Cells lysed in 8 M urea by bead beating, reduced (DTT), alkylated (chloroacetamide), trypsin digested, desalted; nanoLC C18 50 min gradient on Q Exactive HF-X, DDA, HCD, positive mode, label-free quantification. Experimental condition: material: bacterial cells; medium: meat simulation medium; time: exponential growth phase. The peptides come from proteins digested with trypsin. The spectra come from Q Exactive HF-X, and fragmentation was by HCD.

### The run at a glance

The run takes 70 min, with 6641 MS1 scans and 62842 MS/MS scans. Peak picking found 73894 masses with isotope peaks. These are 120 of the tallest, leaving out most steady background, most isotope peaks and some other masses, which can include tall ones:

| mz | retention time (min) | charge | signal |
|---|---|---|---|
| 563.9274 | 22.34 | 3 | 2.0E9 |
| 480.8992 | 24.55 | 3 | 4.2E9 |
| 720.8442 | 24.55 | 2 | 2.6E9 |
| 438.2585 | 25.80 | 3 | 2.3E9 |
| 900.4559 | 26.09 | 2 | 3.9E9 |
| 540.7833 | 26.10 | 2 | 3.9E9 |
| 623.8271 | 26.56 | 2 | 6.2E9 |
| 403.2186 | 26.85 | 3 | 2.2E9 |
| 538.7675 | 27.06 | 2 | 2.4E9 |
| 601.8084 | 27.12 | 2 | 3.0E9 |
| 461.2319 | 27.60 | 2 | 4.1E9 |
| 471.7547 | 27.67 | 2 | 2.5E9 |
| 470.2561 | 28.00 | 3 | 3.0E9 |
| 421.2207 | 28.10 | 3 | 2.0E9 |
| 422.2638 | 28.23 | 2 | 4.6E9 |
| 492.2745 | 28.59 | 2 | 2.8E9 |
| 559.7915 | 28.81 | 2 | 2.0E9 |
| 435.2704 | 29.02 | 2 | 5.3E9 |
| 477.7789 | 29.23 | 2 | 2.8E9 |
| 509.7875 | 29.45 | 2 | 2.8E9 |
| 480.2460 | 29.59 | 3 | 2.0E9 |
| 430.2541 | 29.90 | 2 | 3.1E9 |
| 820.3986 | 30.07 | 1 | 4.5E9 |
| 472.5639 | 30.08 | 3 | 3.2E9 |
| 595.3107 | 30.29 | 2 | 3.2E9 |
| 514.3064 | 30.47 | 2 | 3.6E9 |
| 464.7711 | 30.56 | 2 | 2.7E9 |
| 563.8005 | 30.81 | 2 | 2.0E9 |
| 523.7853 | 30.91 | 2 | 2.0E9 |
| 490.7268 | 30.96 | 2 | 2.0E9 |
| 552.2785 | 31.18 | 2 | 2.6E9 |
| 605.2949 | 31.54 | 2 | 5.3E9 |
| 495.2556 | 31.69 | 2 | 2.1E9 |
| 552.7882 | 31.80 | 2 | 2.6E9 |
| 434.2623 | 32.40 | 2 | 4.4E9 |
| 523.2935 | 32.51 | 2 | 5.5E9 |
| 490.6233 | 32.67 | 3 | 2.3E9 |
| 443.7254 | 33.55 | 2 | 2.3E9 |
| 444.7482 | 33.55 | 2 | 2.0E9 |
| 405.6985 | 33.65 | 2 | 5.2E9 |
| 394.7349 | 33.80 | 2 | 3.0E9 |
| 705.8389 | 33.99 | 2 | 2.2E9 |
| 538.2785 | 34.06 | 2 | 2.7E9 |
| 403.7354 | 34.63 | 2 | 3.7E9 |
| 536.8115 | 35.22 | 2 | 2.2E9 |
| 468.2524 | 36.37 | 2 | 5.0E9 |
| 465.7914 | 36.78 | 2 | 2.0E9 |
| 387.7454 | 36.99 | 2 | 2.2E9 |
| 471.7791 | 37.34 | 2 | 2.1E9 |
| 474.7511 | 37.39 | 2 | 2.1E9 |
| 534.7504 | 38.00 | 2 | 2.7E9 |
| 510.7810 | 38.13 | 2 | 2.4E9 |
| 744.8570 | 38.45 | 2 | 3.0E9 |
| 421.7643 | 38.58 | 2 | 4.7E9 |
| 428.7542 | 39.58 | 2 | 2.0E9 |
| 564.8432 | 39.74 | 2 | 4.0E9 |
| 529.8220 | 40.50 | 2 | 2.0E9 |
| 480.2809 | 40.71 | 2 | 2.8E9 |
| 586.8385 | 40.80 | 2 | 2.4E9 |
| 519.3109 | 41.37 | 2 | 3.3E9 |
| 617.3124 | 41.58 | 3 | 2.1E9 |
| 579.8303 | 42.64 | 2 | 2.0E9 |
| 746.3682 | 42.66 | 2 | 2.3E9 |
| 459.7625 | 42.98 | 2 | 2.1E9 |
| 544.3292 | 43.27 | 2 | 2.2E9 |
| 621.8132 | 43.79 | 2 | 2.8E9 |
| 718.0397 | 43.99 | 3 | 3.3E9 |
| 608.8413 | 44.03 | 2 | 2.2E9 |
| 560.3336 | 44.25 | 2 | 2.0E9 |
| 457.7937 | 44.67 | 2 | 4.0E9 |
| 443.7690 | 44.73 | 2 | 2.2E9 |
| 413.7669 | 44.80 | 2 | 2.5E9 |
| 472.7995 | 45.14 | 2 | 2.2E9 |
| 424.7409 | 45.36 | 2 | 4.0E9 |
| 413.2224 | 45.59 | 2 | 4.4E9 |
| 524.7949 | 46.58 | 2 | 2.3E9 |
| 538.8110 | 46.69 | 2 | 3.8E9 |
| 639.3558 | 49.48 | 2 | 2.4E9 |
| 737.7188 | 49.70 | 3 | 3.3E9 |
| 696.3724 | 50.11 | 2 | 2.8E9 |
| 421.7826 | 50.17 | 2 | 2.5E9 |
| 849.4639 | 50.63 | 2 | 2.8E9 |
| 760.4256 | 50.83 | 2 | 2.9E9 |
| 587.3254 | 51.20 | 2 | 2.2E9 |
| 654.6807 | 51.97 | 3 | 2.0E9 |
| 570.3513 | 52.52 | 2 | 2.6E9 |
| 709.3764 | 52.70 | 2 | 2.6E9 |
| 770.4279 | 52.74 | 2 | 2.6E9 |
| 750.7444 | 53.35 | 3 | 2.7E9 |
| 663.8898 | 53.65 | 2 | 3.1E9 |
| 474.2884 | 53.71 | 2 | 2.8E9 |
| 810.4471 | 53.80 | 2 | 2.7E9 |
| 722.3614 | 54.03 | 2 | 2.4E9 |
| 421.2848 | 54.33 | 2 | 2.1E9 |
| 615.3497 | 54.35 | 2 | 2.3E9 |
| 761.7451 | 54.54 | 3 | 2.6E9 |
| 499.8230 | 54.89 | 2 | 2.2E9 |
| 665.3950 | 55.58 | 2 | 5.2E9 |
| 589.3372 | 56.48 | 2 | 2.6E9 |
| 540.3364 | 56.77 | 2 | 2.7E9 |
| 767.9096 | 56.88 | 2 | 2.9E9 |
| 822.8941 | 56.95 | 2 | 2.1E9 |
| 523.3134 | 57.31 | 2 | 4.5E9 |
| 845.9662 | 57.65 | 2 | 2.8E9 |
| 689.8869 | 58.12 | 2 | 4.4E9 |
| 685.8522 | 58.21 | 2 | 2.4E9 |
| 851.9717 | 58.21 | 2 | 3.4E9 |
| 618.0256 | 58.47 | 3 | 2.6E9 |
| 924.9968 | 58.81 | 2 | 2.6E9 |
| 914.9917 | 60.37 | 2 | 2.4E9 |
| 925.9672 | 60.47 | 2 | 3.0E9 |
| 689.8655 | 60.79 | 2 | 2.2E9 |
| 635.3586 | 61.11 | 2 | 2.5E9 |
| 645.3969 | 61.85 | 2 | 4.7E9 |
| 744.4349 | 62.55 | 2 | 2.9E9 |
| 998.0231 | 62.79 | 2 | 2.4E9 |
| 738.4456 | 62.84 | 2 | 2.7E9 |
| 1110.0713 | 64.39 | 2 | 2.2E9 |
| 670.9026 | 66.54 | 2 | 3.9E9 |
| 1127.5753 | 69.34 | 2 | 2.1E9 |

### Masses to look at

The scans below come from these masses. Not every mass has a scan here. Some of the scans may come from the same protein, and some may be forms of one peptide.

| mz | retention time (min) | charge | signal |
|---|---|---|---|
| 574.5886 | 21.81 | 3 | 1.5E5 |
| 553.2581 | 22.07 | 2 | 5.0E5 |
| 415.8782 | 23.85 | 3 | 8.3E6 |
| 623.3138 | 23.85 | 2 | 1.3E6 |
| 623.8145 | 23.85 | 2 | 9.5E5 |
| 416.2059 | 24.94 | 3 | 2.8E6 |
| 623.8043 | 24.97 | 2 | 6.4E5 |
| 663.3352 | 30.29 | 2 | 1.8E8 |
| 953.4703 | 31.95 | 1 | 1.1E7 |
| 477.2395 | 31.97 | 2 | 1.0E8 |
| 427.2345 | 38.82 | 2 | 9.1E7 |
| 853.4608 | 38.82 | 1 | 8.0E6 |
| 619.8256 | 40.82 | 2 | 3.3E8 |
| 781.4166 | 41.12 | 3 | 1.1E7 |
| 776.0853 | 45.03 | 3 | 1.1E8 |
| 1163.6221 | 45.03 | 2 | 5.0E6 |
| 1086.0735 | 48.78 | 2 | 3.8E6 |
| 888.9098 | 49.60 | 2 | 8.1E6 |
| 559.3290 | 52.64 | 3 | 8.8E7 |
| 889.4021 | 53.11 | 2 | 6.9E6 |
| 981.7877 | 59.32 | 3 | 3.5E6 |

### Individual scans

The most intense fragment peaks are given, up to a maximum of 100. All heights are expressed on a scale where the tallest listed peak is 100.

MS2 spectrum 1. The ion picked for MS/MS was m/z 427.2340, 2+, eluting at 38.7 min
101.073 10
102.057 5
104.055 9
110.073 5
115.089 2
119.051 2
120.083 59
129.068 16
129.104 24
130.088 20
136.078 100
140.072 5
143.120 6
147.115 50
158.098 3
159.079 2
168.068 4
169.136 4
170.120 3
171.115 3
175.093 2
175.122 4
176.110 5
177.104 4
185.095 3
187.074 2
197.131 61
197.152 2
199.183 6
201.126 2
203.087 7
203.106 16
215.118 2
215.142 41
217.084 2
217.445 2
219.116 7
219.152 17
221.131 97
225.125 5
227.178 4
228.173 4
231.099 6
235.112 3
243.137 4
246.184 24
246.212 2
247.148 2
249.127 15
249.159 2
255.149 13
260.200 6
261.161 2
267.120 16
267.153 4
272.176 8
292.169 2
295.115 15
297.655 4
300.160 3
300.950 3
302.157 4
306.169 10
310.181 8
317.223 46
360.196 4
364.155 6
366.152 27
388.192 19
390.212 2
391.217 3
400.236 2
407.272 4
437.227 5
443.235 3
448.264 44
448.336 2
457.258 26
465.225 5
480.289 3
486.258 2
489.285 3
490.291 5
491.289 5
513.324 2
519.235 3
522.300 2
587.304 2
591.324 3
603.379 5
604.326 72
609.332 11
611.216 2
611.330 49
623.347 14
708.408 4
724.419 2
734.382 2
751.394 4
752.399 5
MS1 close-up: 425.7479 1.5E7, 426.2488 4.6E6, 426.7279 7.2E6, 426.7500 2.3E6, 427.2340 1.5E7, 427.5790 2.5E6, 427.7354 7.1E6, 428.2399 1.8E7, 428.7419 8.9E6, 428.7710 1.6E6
Peak identities:
a1	102.057
Imm-M	104.055
y1-H2O	129.104
y1-NH3	130.088
Imm-Y	136.078
y1	147.115
a2	215.142
b2-H2O	225.125
y2-H2O	228.173
b2	243.137
y2	246.184
y5-NH3²⁺	297.655
internal-MAV	302.157
y5²⁺	306.169
y3	317.223
internal-YMA	366.152
b3-H2O	388.192
y4	448.264
internal-YMAV	465.225
b4-H2O	519.235
y5	611.330
y6	724.419
Leading candidate: EIYMAVK
P(correct): 99%
Next best: nothing close
From: Probable transcriptional regulatory protein RAK27_06730 (RAK27_06730, A0AAW9K1Z0)
Probably mixed in: TFFGQPR/2 at m/z 426.73, with y1 175.122, b2 249.127, y2 272.176, y3 400.236, y4 457.258, y5 604.326, y6 751.394

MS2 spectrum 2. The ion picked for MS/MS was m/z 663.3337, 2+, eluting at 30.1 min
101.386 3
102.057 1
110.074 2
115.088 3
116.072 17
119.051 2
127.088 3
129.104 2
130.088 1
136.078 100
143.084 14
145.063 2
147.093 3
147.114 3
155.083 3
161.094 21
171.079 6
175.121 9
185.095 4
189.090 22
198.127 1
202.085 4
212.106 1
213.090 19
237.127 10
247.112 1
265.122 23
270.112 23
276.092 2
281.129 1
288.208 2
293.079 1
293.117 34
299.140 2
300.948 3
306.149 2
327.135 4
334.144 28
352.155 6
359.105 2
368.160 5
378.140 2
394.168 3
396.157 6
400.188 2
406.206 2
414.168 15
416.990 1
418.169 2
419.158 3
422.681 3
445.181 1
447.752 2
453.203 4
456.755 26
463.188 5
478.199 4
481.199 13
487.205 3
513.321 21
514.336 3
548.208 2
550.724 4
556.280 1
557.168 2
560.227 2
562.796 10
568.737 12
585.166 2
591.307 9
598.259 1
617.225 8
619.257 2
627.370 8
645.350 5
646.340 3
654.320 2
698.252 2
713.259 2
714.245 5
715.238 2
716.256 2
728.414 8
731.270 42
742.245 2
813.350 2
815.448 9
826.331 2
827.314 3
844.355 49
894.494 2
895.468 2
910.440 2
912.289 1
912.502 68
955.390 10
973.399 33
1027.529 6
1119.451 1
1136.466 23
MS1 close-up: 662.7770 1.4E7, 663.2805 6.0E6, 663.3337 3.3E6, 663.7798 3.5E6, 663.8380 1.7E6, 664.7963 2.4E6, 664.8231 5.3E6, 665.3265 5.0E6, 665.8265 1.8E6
Peak identities:
b2	145.063
y1	175.121
b3	202.085
internal-GGP	212.106
internal-GPD	270.112
b4-H2O	281.129
y2	288.208
b4	299.140
internal-GGPD	327.135
b5-H2O	396.157
internal-PSTN	400.188
b5	414.168
y8-H2O²⁺	447.752
y8²⁺	456.755
y4	513.321
y10²⁺	562.796
y11²⁺	591.307
b7	598.259
y5	627.370
y6	728.414
b9	813.350
y7	815.448
y8-H2O	894.494
y8-NH3	895.468
y8	912.502
y9	1027.529
Leading candidate: SGGPDPSTNPQLR
P(correct): 99%
Next best: nothing close
From: Probable transcriptional regulatory protein RAK27_06730 (RAK27_06730, A0AAW9K1Z0)

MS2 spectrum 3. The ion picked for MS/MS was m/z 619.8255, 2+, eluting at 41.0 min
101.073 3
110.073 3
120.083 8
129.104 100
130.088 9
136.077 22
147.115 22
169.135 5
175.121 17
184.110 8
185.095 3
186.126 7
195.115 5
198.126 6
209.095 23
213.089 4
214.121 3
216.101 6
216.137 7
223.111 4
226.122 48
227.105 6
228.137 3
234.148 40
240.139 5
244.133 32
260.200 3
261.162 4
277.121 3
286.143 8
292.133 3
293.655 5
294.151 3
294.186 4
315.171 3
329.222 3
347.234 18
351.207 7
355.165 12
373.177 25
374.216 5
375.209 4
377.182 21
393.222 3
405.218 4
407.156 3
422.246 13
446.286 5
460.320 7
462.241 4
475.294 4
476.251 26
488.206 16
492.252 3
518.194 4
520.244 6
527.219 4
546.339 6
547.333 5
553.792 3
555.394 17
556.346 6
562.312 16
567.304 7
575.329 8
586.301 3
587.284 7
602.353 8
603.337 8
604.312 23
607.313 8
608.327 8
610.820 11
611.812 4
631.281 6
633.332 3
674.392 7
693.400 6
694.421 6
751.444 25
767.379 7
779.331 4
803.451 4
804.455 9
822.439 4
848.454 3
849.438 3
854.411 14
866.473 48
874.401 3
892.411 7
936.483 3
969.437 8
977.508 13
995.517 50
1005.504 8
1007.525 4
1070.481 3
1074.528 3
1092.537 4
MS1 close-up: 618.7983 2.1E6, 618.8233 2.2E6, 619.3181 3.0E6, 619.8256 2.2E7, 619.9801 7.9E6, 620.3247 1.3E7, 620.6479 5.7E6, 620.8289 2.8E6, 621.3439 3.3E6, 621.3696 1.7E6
Peak identities:
Imm-F	120.083
y1-H2O	129.104
y1-NH3	130.088
y1	147.115
y2-H2O	216.137
y2	234.148
precursor-H2O²⁺	610.820
b6-H2O	631.281
y7	804.455
a9	977.508
b9	1005.504
b10-H2O	1074.528
b10	1092.537
Leading candidate: TADFVDKIDSK
P(correct): 20%
Next best: TADFVDKDISK 5%
From: WxL domain-containing protein (RAK27_15115, A0AAW9K927), if the peptide is right
Probably mixed in: GKEFIVNTDSYQVSDR/3 at m/z 619.98, with y1 175.121, b2 186.126, b3 315.171, y3 377.182, b4 462.241, y4 476.251, b5 575.329, y5 604.312, b6 674.392, y6 767.379, y7 854.411, y8 969.437

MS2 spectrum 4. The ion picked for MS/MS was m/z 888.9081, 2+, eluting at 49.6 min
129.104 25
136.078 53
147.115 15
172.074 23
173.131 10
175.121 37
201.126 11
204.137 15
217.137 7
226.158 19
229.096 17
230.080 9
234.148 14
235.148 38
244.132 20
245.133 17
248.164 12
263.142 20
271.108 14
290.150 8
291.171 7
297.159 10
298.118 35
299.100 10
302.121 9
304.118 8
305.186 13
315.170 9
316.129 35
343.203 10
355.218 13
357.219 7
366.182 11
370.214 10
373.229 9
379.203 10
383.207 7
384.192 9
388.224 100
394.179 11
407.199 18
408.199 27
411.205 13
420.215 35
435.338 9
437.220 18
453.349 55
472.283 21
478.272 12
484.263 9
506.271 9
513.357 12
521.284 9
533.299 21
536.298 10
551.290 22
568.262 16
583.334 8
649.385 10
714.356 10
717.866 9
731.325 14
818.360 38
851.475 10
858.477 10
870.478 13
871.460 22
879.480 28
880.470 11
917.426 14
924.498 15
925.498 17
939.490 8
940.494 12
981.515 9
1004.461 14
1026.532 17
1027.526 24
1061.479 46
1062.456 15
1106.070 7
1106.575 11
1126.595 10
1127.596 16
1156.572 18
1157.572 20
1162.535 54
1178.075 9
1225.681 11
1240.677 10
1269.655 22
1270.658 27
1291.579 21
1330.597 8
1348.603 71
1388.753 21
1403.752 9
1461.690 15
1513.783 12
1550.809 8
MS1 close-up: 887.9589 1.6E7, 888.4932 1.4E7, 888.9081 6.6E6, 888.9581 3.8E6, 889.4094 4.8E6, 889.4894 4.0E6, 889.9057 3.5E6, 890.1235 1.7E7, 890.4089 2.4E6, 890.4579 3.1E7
Peak identities:
Imm-Y	136.078
b2	172.074
y1	175.121
b3	229.096
internal-GSV	244.132
y2	290.150
b4-H2O	298.118
b4-NH3	299.100
internal-GGSL	315.170
b4	316.129
b5-H2O	411.205
y3	437.220
y4	568.262
y5	731.325
y6	818.360
y7	917.426
y8	1004.461
y9	1061.479
y10	1162.535
y11	1291.579
y12-H2O	1330.597
y12	1348.603
y13	1461.690
Leading candidate: NGGSLGETGSVSYMFDR
P(correct): 99%
Next best: nothing close
From: Probable transcriptional regulatory protein RAK27_06730 (RAK27_06730, A0AAW9K1Z0)
Probably mixed in: KPFYITTPIYYPSGK/2 at m/z 887.99, with y1 147.115, y2 204.137, b2 226.158, y3 291.171, b3 373.229, y4 388.224, y5 551.290, y6 714.356, b7 851.475, y8 924.498, y10 1126.595

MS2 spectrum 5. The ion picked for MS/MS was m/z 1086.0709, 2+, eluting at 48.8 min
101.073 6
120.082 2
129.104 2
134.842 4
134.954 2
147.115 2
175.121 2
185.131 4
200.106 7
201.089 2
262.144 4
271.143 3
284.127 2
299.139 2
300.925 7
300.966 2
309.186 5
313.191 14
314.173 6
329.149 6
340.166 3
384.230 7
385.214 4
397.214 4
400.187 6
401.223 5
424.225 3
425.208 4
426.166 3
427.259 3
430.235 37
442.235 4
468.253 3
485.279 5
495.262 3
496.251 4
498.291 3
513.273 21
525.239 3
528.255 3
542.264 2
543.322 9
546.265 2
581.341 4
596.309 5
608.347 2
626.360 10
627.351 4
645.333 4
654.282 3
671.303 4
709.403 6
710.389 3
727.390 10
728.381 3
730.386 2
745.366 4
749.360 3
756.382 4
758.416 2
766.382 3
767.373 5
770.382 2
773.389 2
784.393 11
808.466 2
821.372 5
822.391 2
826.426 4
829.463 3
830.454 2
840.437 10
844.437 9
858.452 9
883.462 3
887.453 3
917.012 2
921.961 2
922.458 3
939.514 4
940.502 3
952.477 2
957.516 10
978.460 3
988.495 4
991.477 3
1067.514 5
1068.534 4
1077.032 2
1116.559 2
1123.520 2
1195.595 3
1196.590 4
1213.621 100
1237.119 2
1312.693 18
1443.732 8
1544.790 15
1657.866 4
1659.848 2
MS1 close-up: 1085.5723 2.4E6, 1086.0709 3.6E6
Peak identities:
Imm-Q	101.073
y1-H2O	129.104
y1	147.115
b2	185.131
internal-AQ	200.106
internal-AE	201.089
y2	262.144
internal-AQA	271.143
internal-PAD	284.127
b3	313.191
internal-AEI	314.173
internal-QAE	329.149
b4	384.230
internal-LPAD	397.214
internal-AQAE	400.187
y4	430.235
internal-QAEI	442.235
a5	485.279
b5-H2O	495.262
b5-NH3	496.251
b5	513.273
internal-PQTTN	542.264
y5	543.322
b6-H2O	608.347
b6	626.360
internal-PQTTNE	671.303
b7-H2O	709.403
b7-NH3	710.389
a8	830.454
b8-H2O	840.437
b8	858.452
y8	887.453
b9-H2O	939.514
b9-NH3	940.502
b9	957.516
y9	988.495
y10	1116.559
y11-H2O	1195.595
y11-NH3	1196.590
y11	1213.621
y12	1312.693
y13	1443.732
y14	1544.790
y15	1657.866
Leading candidate: LAQAEITMVPQTTNELPADK as its M+1 isotope
P(correct): 99%
Next best: nothing close
From: Probable transcriptional regulatory protein RAK27_06730 (RAK27_06730, A0AAW9K1Z0)

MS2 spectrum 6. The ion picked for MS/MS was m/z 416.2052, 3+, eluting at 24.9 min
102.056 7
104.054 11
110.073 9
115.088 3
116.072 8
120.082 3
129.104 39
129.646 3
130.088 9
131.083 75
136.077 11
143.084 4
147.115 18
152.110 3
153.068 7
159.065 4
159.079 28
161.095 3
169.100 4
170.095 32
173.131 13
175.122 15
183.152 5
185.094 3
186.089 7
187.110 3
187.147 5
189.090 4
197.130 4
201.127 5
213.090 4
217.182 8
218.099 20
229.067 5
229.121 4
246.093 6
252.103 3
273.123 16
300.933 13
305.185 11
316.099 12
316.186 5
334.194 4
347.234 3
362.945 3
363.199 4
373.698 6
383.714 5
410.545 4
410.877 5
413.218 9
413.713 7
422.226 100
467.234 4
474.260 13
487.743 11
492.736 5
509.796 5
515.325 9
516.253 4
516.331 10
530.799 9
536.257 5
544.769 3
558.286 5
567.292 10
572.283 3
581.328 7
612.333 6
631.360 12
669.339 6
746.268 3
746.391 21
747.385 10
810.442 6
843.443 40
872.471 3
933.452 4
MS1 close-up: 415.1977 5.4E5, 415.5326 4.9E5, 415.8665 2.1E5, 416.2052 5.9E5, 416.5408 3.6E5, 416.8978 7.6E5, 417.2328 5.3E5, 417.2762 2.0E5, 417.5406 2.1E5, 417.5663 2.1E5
Peak identities:
Imm-M	104.054
a2	131.083
y2²⁺	152.110
b2	159.079
y1	175.122
internal-PN(deam)-CO	185.094
internal-AN	186.089
internal-PN(deam)	213.090
internal-NM-CO	218.099
internal-NM	246.093
b3	273.123
y5²⁺	316.186
y6²⁺	373.698
y7-H2O²⁺	413.218
y7-NH3²⁺	413.713
y7²⁺	422.226
y8²⁺	487.743
y4	516.331
y9-NH3²⁺	536.257
y9²⁺	544.769
y5	631.360
y6	746.391
y7	843.443
Leading candidate: SANMPN(deam)DNVKR
P(correct): 99%
Next best: nothing close
From: Probable transcriptional regulatory protein RAK27_06730 (RAK27_06730, A0AAW9K1Z0)

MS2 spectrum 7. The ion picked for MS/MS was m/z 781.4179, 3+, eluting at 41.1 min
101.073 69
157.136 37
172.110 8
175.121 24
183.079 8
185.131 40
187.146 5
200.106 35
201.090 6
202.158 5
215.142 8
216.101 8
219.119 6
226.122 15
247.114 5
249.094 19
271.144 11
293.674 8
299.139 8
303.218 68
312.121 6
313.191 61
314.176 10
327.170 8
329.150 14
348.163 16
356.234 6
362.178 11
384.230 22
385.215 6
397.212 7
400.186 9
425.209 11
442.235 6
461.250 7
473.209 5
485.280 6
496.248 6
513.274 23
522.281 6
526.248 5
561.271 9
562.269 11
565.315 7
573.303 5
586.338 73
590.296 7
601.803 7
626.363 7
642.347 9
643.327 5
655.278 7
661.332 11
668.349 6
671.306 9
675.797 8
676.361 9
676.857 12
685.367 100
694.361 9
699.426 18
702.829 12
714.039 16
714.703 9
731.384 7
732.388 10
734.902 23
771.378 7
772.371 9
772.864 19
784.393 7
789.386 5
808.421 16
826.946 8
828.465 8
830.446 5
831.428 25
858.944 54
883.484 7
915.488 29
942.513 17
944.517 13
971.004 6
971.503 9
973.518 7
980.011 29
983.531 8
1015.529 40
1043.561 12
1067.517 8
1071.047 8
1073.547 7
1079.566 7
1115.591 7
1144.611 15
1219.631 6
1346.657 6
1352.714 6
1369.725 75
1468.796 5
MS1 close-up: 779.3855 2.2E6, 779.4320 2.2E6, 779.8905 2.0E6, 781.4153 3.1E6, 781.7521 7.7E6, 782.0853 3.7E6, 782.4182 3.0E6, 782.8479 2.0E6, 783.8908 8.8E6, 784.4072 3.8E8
Peak identities:
Imm-Q	101.073
a2	157.136
internal-AQ-CO	172.110
y1	175.121
internal-AE-H2O	183.079
b2	185.131
internal-IT-CO	187.146
internal-AQ	200.106
internal-AE	201.090
internal-IT	215.142
internal-TN	216.101
internal-M(ox)V-CO	219.119
internal-PQ	226.122
internal-M(ox)V	247.114
internal-TM(ox)	249.094
internal-AQA	271.144
y5²⁺	293.674
y2	303.218
b3	313.191
internal-AEI	314.176
internal-PQT	327.170
internal-QAE	329.150
internal-TM(ox)V	348.163
a4	356.234
internal-ITM(ox)	362.178
b4	384.230
internal-LPAD	397.212
internal-AQAE	400.186
internal-QAEI	442.235
internal-ITM(ox)V	461.250
a5	485.280
b5-NH3	496.248
b5	513.274
y9²⁺	522.281
y5	586.338
b6	626.363
internal-PQTTNE	671.306
y12-H2O²⁺	676.361
y12-NH3²⁺	676.857
y12²⁺	685.367
y6	699.426
y13²⁺	734.902
y14²⁺	808.421
y15-CH4SO²⁺	826.946
y7	828.465
y15²⁺	858.944
y16-CH4SO²⁺	883.484
y16²⁺	915.488
y8	942.513
y17-H2O²⁺	971.004
y17-NH3²⁺	971.503
b9	973.518
y17²⁺	980.011
y18-CH4SO²⁺	983.531
y18²⁺	1015.529
y9	1043.561
y19-NH3²⁺	1071.047
y19²⁺	1079.566
y10	1144.611
y12	1369.725
y13	1468.796
Leading candidate: LAQAEITM(ox)VPQTTNELPADKR
P(correct): 99%
Next best: nothing close
From: Probable transcriptional regulatory protein RAK27_06730 (RAK27_06730, A0AAW9K1Z0)

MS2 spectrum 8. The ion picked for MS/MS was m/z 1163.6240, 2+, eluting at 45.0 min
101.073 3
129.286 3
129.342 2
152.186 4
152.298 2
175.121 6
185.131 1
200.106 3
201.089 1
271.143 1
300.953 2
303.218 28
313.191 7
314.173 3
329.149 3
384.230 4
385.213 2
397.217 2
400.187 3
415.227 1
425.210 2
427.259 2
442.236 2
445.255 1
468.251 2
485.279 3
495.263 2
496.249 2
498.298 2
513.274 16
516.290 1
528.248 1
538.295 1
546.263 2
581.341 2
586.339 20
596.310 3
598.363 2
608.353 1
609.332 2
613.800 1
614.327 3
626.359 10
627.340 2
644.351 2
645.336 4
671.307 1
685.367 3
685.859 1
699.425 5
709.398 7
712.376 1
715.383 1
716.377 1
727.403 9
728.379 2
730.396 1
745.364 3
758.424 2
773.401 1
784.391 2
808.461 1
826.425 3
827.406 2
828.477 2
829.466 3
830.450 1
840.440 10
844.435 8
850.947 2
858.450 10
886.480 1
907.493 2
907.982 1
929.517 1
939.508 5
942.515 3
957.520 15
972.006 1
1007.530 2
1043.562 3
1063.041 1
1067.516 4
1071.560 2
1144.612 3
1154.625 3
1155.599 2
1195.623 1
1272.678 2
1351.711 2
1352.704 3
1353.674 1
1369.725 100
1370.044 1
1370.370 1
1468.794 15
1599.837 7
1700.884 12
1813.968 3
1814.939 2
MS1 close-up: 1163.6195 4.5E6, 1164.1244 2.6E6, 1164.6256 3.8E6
Compared with scan 7, this peptide measures about 16.00 Da lighter. Shared peaks include scan 7's y5, y6, y8, y9, y10, y12, y12²⁺ and y13. Moved by the same mass, divided by the ion's charge: that scan's b9 to 957.520, y15²⁺ to 850.947, y16²⁺ to 907.493, y17²⁺ to 972.006, y18²⁺ to 1007.530.
Peak identities:
Imm-Q	101.073
y1	175.121
b2	185.131
internal-AQ	200.106
internal-AE	201.089
internal-AQA	271.143
y2	303.218
b3	313.191
internal-AEI	314.173
internal-QAE	329.149
b4	384.230
internal-LPAD	397.217
internal-AQAE	400.187
internal-AEIT	415.227
internal-QAEI	442.236
internal-ITMV	445.255
a5	485.279
b5-H2O	495.263
b5-NH3	496.249
b5	513.274
y5	586.339
a6	598.363
b6-H2O	608.353
b6-NH3	609.332
b6	626.359
internal-PQTTNE	671.307
y12²⁺	685.367
y6	699.425
b7-H2O	709.398
b7	727.403
a8	830.450
b8-H2O	840.440
y15²⁺	850.947
b8	858.450
y16²⁺	907.493
b9-H2O	939.508
y8	942.515
b9	957.520
y17²⁺	972.006
y18²⁺	1007.530
y9	1043.562
y19-NH3²⁺	1063.041
y19²⁺	1071.560
y10	1144.612
precursor-H2O²⁺	1154.625
y11	1272.678
y12-H2O	1351.711
y12-NH3	1352.704
y12	1369.725
y13	1468.794
y14	1599.837
y15	1700.884
y16	1813.968
Leading candidate: LAQAEITMVPQTTNELPADKR
P(correct): 99%
Next best: nothing close
From: Probable transcriptional regulatory protein RAK27_06730 (RAK27_06730, A0AAW9K1Z0)

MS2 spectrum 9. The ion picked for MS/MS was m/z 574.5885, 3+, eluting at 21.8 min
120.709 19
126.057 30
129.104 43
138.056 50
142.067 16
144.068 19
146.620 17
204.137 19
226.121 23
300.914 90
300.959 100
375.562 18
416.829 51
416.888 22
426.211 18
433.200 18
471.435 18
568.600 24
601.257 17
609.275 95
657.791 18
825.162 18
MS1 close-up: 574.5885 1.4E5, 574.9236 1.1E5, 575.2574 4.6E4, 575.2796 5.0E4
Peak identities: none
Leading candidate: none found

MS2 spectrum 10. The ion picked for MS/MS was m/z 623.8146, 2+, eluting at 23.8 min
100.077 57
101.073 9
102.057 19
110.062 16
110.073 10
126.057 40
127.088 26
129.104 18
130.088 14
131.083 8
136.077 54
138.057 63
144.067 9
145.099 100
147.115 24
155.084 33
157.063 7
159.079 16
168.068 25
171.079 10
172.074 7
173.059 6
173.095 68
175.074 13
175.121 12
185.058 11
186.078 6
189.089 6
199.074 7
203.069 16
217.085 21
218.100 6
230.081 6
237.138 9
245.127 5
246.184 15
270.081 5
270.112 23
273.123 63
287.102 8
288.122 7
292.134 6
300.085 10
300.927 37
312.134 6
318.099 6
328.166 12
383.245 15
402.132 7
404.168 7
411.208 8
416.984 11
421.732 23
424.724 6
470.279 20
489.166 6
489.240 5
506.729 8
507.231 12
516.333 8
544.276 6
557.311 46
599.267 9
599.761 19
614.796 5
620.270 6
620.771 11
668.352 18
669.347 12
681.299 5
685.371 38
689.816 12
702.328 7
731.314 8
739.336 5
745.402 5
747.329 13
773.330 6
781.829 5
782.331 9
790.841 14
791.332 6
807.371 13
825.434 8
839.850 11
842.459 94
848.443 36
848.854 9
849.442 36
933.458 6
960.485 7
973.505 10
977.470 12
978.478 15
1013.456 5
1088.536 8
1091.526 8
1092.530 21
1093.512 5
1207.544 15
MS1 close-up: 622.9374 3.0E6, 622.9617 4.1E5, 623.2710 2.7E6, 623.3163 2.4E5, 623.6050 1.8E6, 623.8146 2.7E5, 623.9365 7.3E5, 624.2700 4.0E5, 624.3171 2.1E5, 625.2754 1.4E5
Peak identities:
a2	131.083
b2	159.079
y1	175.121
a3	245.127
b3	273.123
b4	404.168
y7²⁺	421.732
y4	516.333
y9²⁺	544.276
precursor-NH3²⁺	614.796
y6	745.402
y7-NH3	825.434
y7	842.459
y8	973.505
Leading candidate: SANMPNDNVKR as its M+1 isotope
P(correct): 99%
Next best: nothing close
From: Probable transcriptional regulatory protein RAK27_06730 (RAK27_06730, A0AAW9K1Z0)

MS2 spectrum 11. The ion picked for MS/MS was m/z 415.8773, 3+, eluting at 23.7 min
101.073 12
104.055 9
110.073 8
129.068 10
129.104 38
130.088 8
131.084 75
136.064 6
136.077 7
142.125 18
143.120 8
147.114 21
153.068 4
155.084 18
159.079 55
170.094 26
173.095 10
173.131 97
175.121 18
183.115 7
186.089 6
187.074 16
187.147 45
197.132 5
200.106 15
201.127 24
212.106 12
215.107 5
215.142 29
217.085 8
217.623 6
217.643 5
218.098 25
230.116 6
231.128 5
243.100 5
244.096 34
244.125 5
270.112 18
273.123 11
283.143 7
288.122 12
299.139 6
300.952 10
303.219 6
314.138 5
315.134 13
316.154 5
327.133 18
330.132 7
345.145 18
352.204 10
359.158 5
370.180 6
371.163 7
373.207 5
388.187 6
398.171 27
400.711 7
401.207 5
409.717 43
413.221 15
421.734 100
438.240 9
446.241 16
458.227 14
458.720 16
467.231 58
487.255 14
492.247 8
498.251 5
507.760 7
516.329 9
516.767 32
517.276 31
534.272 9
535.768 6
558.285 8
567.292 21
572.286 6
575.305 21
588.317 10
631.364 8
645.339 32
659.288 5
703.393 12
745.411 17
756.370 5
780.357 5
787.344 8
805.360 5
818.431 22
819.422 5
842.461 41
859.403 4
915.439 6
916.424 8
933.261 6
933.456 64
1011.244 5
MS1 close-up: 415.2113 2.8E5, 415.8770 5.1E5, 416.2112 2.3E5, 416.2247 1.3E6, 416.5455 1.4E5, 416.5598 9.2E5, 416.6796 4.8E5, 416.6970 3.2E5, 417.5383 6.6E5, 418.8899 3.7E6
Compared with scan 6, the neutral mass is about 0.98 Da lighter. Recurring here: that scan's b2, b3, y1, y4 and y5. Shifted by that mass, divided by the ion's charge: that scan's y6 to 745.411, y6²⁺ to 373.207, y7 to 842.461, y7²⁺ to 421.734, y8²⁺ to 487.255.
Peak identities:
Imm-M	104.055
a2	131.084
b2	159.079
y1	175.121
b3	273.123
y2	303.219
internal-PND	327.133
y6²⁺	373.207
y7-NH3²⁺	413.221
y7²⁺	421.734
y8²⁺	487.255
y4	516.329
y9-NH3²⁺	535.768
y5	631.364
y6	745.411
y7	842.461
Leading candidate: SANMPNDNVKR
P(correct): 99%
Next best: nothing close
From: Probable transcriptional regulatory protein RAK27_06730 (RAK27_06730, A0AAW9K1Z0)
Probably mixed in: ITVDDKHYQK/3 at m/z 416.23, with y1 147.114, b2 215.142, y3 438.240, y4 575.305, y6 818.431, y7 933.456

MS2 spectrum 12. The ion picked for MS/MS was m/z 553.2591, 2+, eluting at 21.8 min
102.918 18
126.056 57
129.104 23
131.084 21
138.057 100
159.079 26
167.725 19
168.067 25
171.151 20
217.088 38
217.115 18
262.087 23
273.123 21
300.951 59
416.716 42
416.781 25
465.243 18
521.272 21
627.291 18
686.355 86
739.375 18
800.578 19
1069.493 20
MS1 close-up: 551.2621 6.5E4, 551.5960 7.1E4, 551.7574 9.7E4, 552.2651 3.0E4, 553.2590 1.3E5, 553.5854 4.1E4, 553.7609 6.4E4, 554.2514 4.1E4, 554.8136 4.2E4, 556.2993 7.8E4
Peak identities:
y1-H2O	129.104
a2	131.084
b2	159.079
b3	273.123
y6	686.355
Leading candidate: SANM(ox)PNDNVK
P(correct): 90%
Next best: nothing close
From: Probable transcriptional regulatory protein RAK27_06730 (RAK27_06730, A0AAW9K1Z0)

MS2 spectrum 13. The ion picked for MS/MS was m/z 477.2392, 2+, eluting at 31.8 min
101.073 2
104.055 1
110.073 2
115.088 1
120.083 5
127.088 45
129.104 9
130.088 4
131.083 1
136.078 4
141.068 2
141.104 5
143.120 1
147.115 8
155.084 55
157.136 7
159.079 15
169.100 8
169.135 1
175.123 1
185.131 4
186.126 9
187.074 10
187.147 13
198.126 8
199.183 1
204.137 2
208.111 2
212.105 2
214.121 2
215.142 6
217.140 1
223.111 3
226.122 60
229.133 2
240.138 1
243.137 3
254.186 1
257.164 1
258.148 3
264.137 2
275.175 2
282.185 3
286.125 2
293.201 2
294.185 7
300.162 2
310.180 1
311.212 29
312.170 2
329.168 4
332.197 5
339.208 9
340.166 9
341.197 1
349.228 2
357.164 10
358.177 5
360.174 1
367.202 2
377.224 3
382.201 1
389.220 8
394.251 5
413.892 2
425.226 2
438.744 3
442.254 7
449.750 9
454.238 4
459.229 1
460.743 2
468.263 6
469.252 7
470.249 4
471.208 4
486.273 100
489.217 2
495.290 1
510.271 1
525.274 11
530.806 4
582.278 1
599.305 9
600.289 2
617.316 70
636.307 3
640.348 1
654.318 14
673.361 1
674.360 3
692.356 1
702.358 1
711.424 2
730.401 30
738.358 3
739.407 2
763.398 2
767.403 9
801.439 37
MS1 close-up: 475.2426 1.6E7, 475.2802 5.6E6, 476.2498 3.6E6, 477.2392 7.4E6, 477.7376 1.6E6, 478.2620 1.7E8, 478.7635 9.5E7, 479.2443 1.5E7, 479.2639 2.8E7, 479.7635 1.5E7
Peak identities:
y1-H2O	129.104
y1-NH3	130.088
Imm-Y	136.078
y1	147.115
a2	159.079
b2	187.074
b3	300.162
y2	310.180
y3	367.202
y4	454.238
y5	525.274
y6-H2O	636.307
y6	654.318
y7	767.403
Leading candidate: DALEASGYK
P(correct): 90%
Next best: nothing close
From: Probable transcriptional regulatory protein RAK27_06730 (RAK27_06730, A0AAW9K1Z0)

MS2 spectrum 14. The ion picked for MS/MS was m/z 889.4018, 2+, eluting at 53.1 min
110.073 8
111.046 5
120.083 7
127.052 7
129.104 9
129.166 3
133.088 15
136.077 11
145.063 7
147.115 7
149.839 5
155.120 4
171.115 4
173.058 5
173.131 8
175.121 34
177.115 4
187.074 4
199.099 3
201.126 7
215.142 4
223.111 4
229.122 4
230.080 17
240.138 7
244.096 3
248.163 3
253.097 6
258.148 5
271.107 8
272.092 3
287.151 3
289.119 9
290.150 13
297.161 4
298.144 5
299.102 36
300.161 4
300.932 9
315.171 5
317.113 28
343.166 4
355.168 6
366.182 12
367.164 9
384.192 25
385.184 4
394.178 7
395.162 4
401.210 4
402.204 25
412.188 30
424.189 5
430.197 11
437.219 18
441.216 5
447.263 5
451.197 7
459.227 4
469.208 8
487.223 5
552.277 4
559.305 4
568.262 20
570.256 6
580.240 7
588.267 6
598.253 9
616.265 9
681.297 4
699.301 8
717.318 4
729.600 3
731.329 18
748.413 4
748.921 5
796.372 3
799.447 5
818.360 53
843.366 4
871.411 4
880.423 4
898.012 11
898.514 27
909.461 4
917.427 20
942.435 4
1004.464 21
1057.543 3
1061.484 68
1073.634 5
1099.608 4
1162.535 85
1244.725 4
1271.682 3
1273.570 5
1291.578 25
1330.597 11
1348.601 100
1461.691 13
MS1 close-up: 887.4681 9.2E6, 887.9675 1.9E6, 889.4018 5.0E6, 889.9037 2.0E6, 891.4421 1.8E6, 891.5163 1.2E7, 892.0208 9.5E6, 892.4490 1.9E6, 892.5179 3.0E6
Compared with scan 4, this peptide measures about 0.99 Da heavier. The peaks in common include scan 4's y6, y7, y8, y9, y10, y11, y12 and y13. Moved by the same mass: that scan's b2 to 173.058, b3 to 230.080, b4 to 317.113.
Peak identities:
Imm-F	120.083
Imm-Y	136.077
a2	145.063
internal-LG	171.115
b2	173.058
internal-SL-CO	173.131
y1	175.121
internal-GE	187.074
internal-SL	201.126
b3	230.080
internal-GSL-H2O	240.138
internal-GSL	258.148
a4	289.119
y2	290.150
b4-H2O	299.102
internal-LGE	300.161
internal-GGSL	315.171
b4	317.113
internal-LGET	401.210
a5	402.204
b5-H2O	412.188
b5	430.197
y3	437.219
a6	459.227
b6-H2O	469.208
b6	487.223
y4	568.262
a7	588.267
b7-H2O	598.253
b7	616.265
b8-H2O	699.301
b8	717.318
y5	731.329
y6	818.360
b10-H2O	843.366
y7	917.427
b11-H2O	942.435
y8	1004.464
y9	1061.484
y10	1162.535
y11-H2O	1273.570
y11	1291.578
y12-H2O	1330.597
y12	1348.601
y13	1461.691
Leading candidate: N(deam)GGSLGETGSVSYMFDR
P(correct): 99%
Next best: nothing close
From: Probable transcriptional regulatory protein RAK27_06730 (RAK27_06730, A0AAW9K1Z0)

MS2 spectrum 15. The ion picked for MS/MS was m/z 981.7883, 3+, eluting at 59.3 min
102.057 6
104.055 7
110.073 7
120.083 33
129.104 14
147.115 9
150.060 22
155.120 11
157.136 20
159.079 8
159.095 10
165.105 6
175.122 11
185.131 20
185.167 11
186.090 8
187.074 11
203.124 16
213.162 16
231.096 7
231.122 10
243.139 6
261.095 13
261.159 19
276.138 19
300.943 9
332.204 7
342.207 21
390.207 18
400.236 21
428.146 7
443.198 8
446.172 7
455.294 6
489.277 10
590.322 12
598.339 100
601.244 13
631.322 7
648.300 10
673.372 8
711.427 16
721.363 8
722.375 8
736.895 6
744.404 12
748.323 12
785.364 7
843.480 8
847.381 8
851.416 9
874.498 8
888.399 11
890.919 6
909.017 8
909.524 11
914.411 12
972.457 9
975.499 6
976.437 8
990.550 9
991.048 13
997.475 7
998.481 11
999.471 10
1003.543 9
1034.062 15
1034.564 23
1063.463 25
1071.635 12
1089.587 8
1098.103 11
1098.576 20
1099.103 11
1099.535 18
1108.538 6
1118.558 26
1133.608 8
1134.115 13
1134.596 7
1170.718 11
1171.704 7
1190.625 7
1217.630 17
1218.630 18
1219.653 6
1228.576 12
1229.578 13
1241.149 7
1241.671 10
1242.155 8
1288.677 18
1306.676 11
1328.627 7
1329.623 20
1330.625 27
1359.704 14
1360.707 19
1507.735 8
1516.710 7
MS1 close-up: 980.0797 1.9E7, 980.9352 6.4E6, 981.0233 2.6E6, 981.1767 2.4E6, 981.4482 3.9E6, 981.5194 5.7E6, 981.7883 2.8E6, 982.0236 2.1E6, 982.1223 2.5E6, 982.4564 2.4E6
Peak identities:
Imm-E	102.057
Imm-M	104.055
Imm-H	110.073
Imm-F	120.083
y1	150.060
a2	157.136
b2	185.131
y2-H2O	261.095
b3	332.204
y4-H2O	446.172
y5	601.244
y6	748.323
y7	847.381
b15²⁺	890.919
y8	976.437
y9	1063.463
b11-H2O	1288.677
b11	1306.676
Leading candidate: ALFQTM(ox)LDKLEEDDDVSEVFHNAEM as its M+1 isotope
P(correct): 90%
Next best: nothing close
From: Probable transcriptional regulatory protein RAK27_06730 (RAK27_06730, A0AAW9K1Z0)

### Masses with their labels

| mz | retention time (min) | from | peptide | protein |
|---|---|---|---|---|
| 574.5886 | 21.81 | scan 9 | unassigned | - |
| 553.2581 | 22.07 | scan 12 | SANM(ox)PNDNVK | Probable transcriptional regulatory protein RAK27_06730 (A0AAW9K1Z0) |
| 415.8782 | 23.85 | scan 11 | SANMPNDNVKR | Probable transcriptional regulatory protein RAK27_06730 (A0AAW9K1Z0) |
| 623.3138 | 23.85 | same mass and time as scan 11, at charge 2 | SANMPNDNVKR | Probable transcriptional regulatory protein RAK27_06730 (A0AAW9K1Z0) |
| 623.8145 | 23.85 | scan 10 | SANMPNDNVKR as its M+1 isotope | Probable transcriptional regulatory protein RAK27_06730 (A0AAW9K1Z0) |
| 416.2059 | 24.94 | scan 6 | SANMPN(deam)DNVKR | Probable transcriptional regulatory protein RAK27_06730 (A0AAW9K1Z0) |
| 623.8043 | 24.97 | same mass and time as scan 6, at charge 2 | SANMPN(deam)DNVKR | Probable transcriptional regulatory protein RAK27_06730 (A0AAW9K1Z0) |
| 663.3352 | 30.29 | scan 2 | SGGPDPSTNPQLR | Probable transcriptional regulatory protein RAK27_06730 (A0AAW9K1Z0) |
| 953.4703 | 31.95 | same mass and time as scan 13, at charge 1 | DALEASGYK | Probable transcriptional regulatory protein RAK27_06730 (A0AAW9K1Z0) |
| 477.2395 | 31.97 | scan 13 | DALEASGYK | Probable transcriptional regulatory protein RAK27_06730 (A0AAW9K1Z0) |
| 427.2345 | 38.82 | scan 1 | EIYMAVK | Probable transcriptional regulatory protein RAK27_06730 (A0AAW9K1Z0) |
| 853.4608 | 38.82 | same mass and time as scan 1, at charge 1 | EIYMAVK | Probable transcriptional regulatory protein RAK27_06730 (A0AAW9K1Z0) |
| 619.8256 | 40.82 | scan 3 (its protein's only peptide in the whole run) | TADFVDKIDSK (only a guess) | WxL domain-containing protein (A0AAW9K927), if the peptide is right (rests on one peptide) |
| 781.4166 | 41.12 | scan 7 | LAQAEITM(ox)VPQTTNELPADKR | Probable transcriptional regulatory protein RAK27_06730 (A0AAW9K1Z0) |
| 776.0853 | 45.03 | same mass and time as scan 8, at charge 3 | LAQAEITMVPQTTNELPADKR | Probable transcriptional regulatory protein RAK27_06730 (A0AAW9K1Z0) |
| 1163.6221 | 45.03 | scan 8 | LAQAEITMVPQTTNELPADKR | Probable transcriptional regulatory protein RAK27_06730 (A0AAW9K1Z0) |
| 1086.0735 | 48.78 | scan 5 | LAQAEITMVPQTTNELPADK as its M+1 isotope | Probable transcriptional regulatory protein RAK27_06730 (A0AAW9K1Z0) |
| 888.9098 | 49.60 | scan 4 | NGGSLGETGSVSYMFDR | Probable transcriptional regulatory protein RAK27_06730 (A0AAW9K1Z0) |
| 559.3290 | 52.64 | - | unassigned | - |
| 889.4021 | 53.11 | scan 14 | N(deam)GGSLGETGSVSYMFDR | Probable transcriptional regulatory protein RAK27_06730 (A0AAW9K1Z0) |
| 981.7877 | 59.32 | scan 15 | ALFQTM(ox)LDKLEEDDDVSEVFHNAEM as its M+1 isotope | Probable transcriptional regulatory protein RAK27_06730 (A0AAW9K1Z0) |

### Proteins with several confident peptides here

- Scans 1, 2, 4, 5, 6, 7, 8, 10, 11, 12, 13, 14 and 15: 9 peptides of Probable transcriptional regulatory protein RAK27_06730 (RAK27_06730, A0AAW9K1Z0). These scans cover residues 31-50, 58-68, 120-136 and 187-241 of its 241 residues.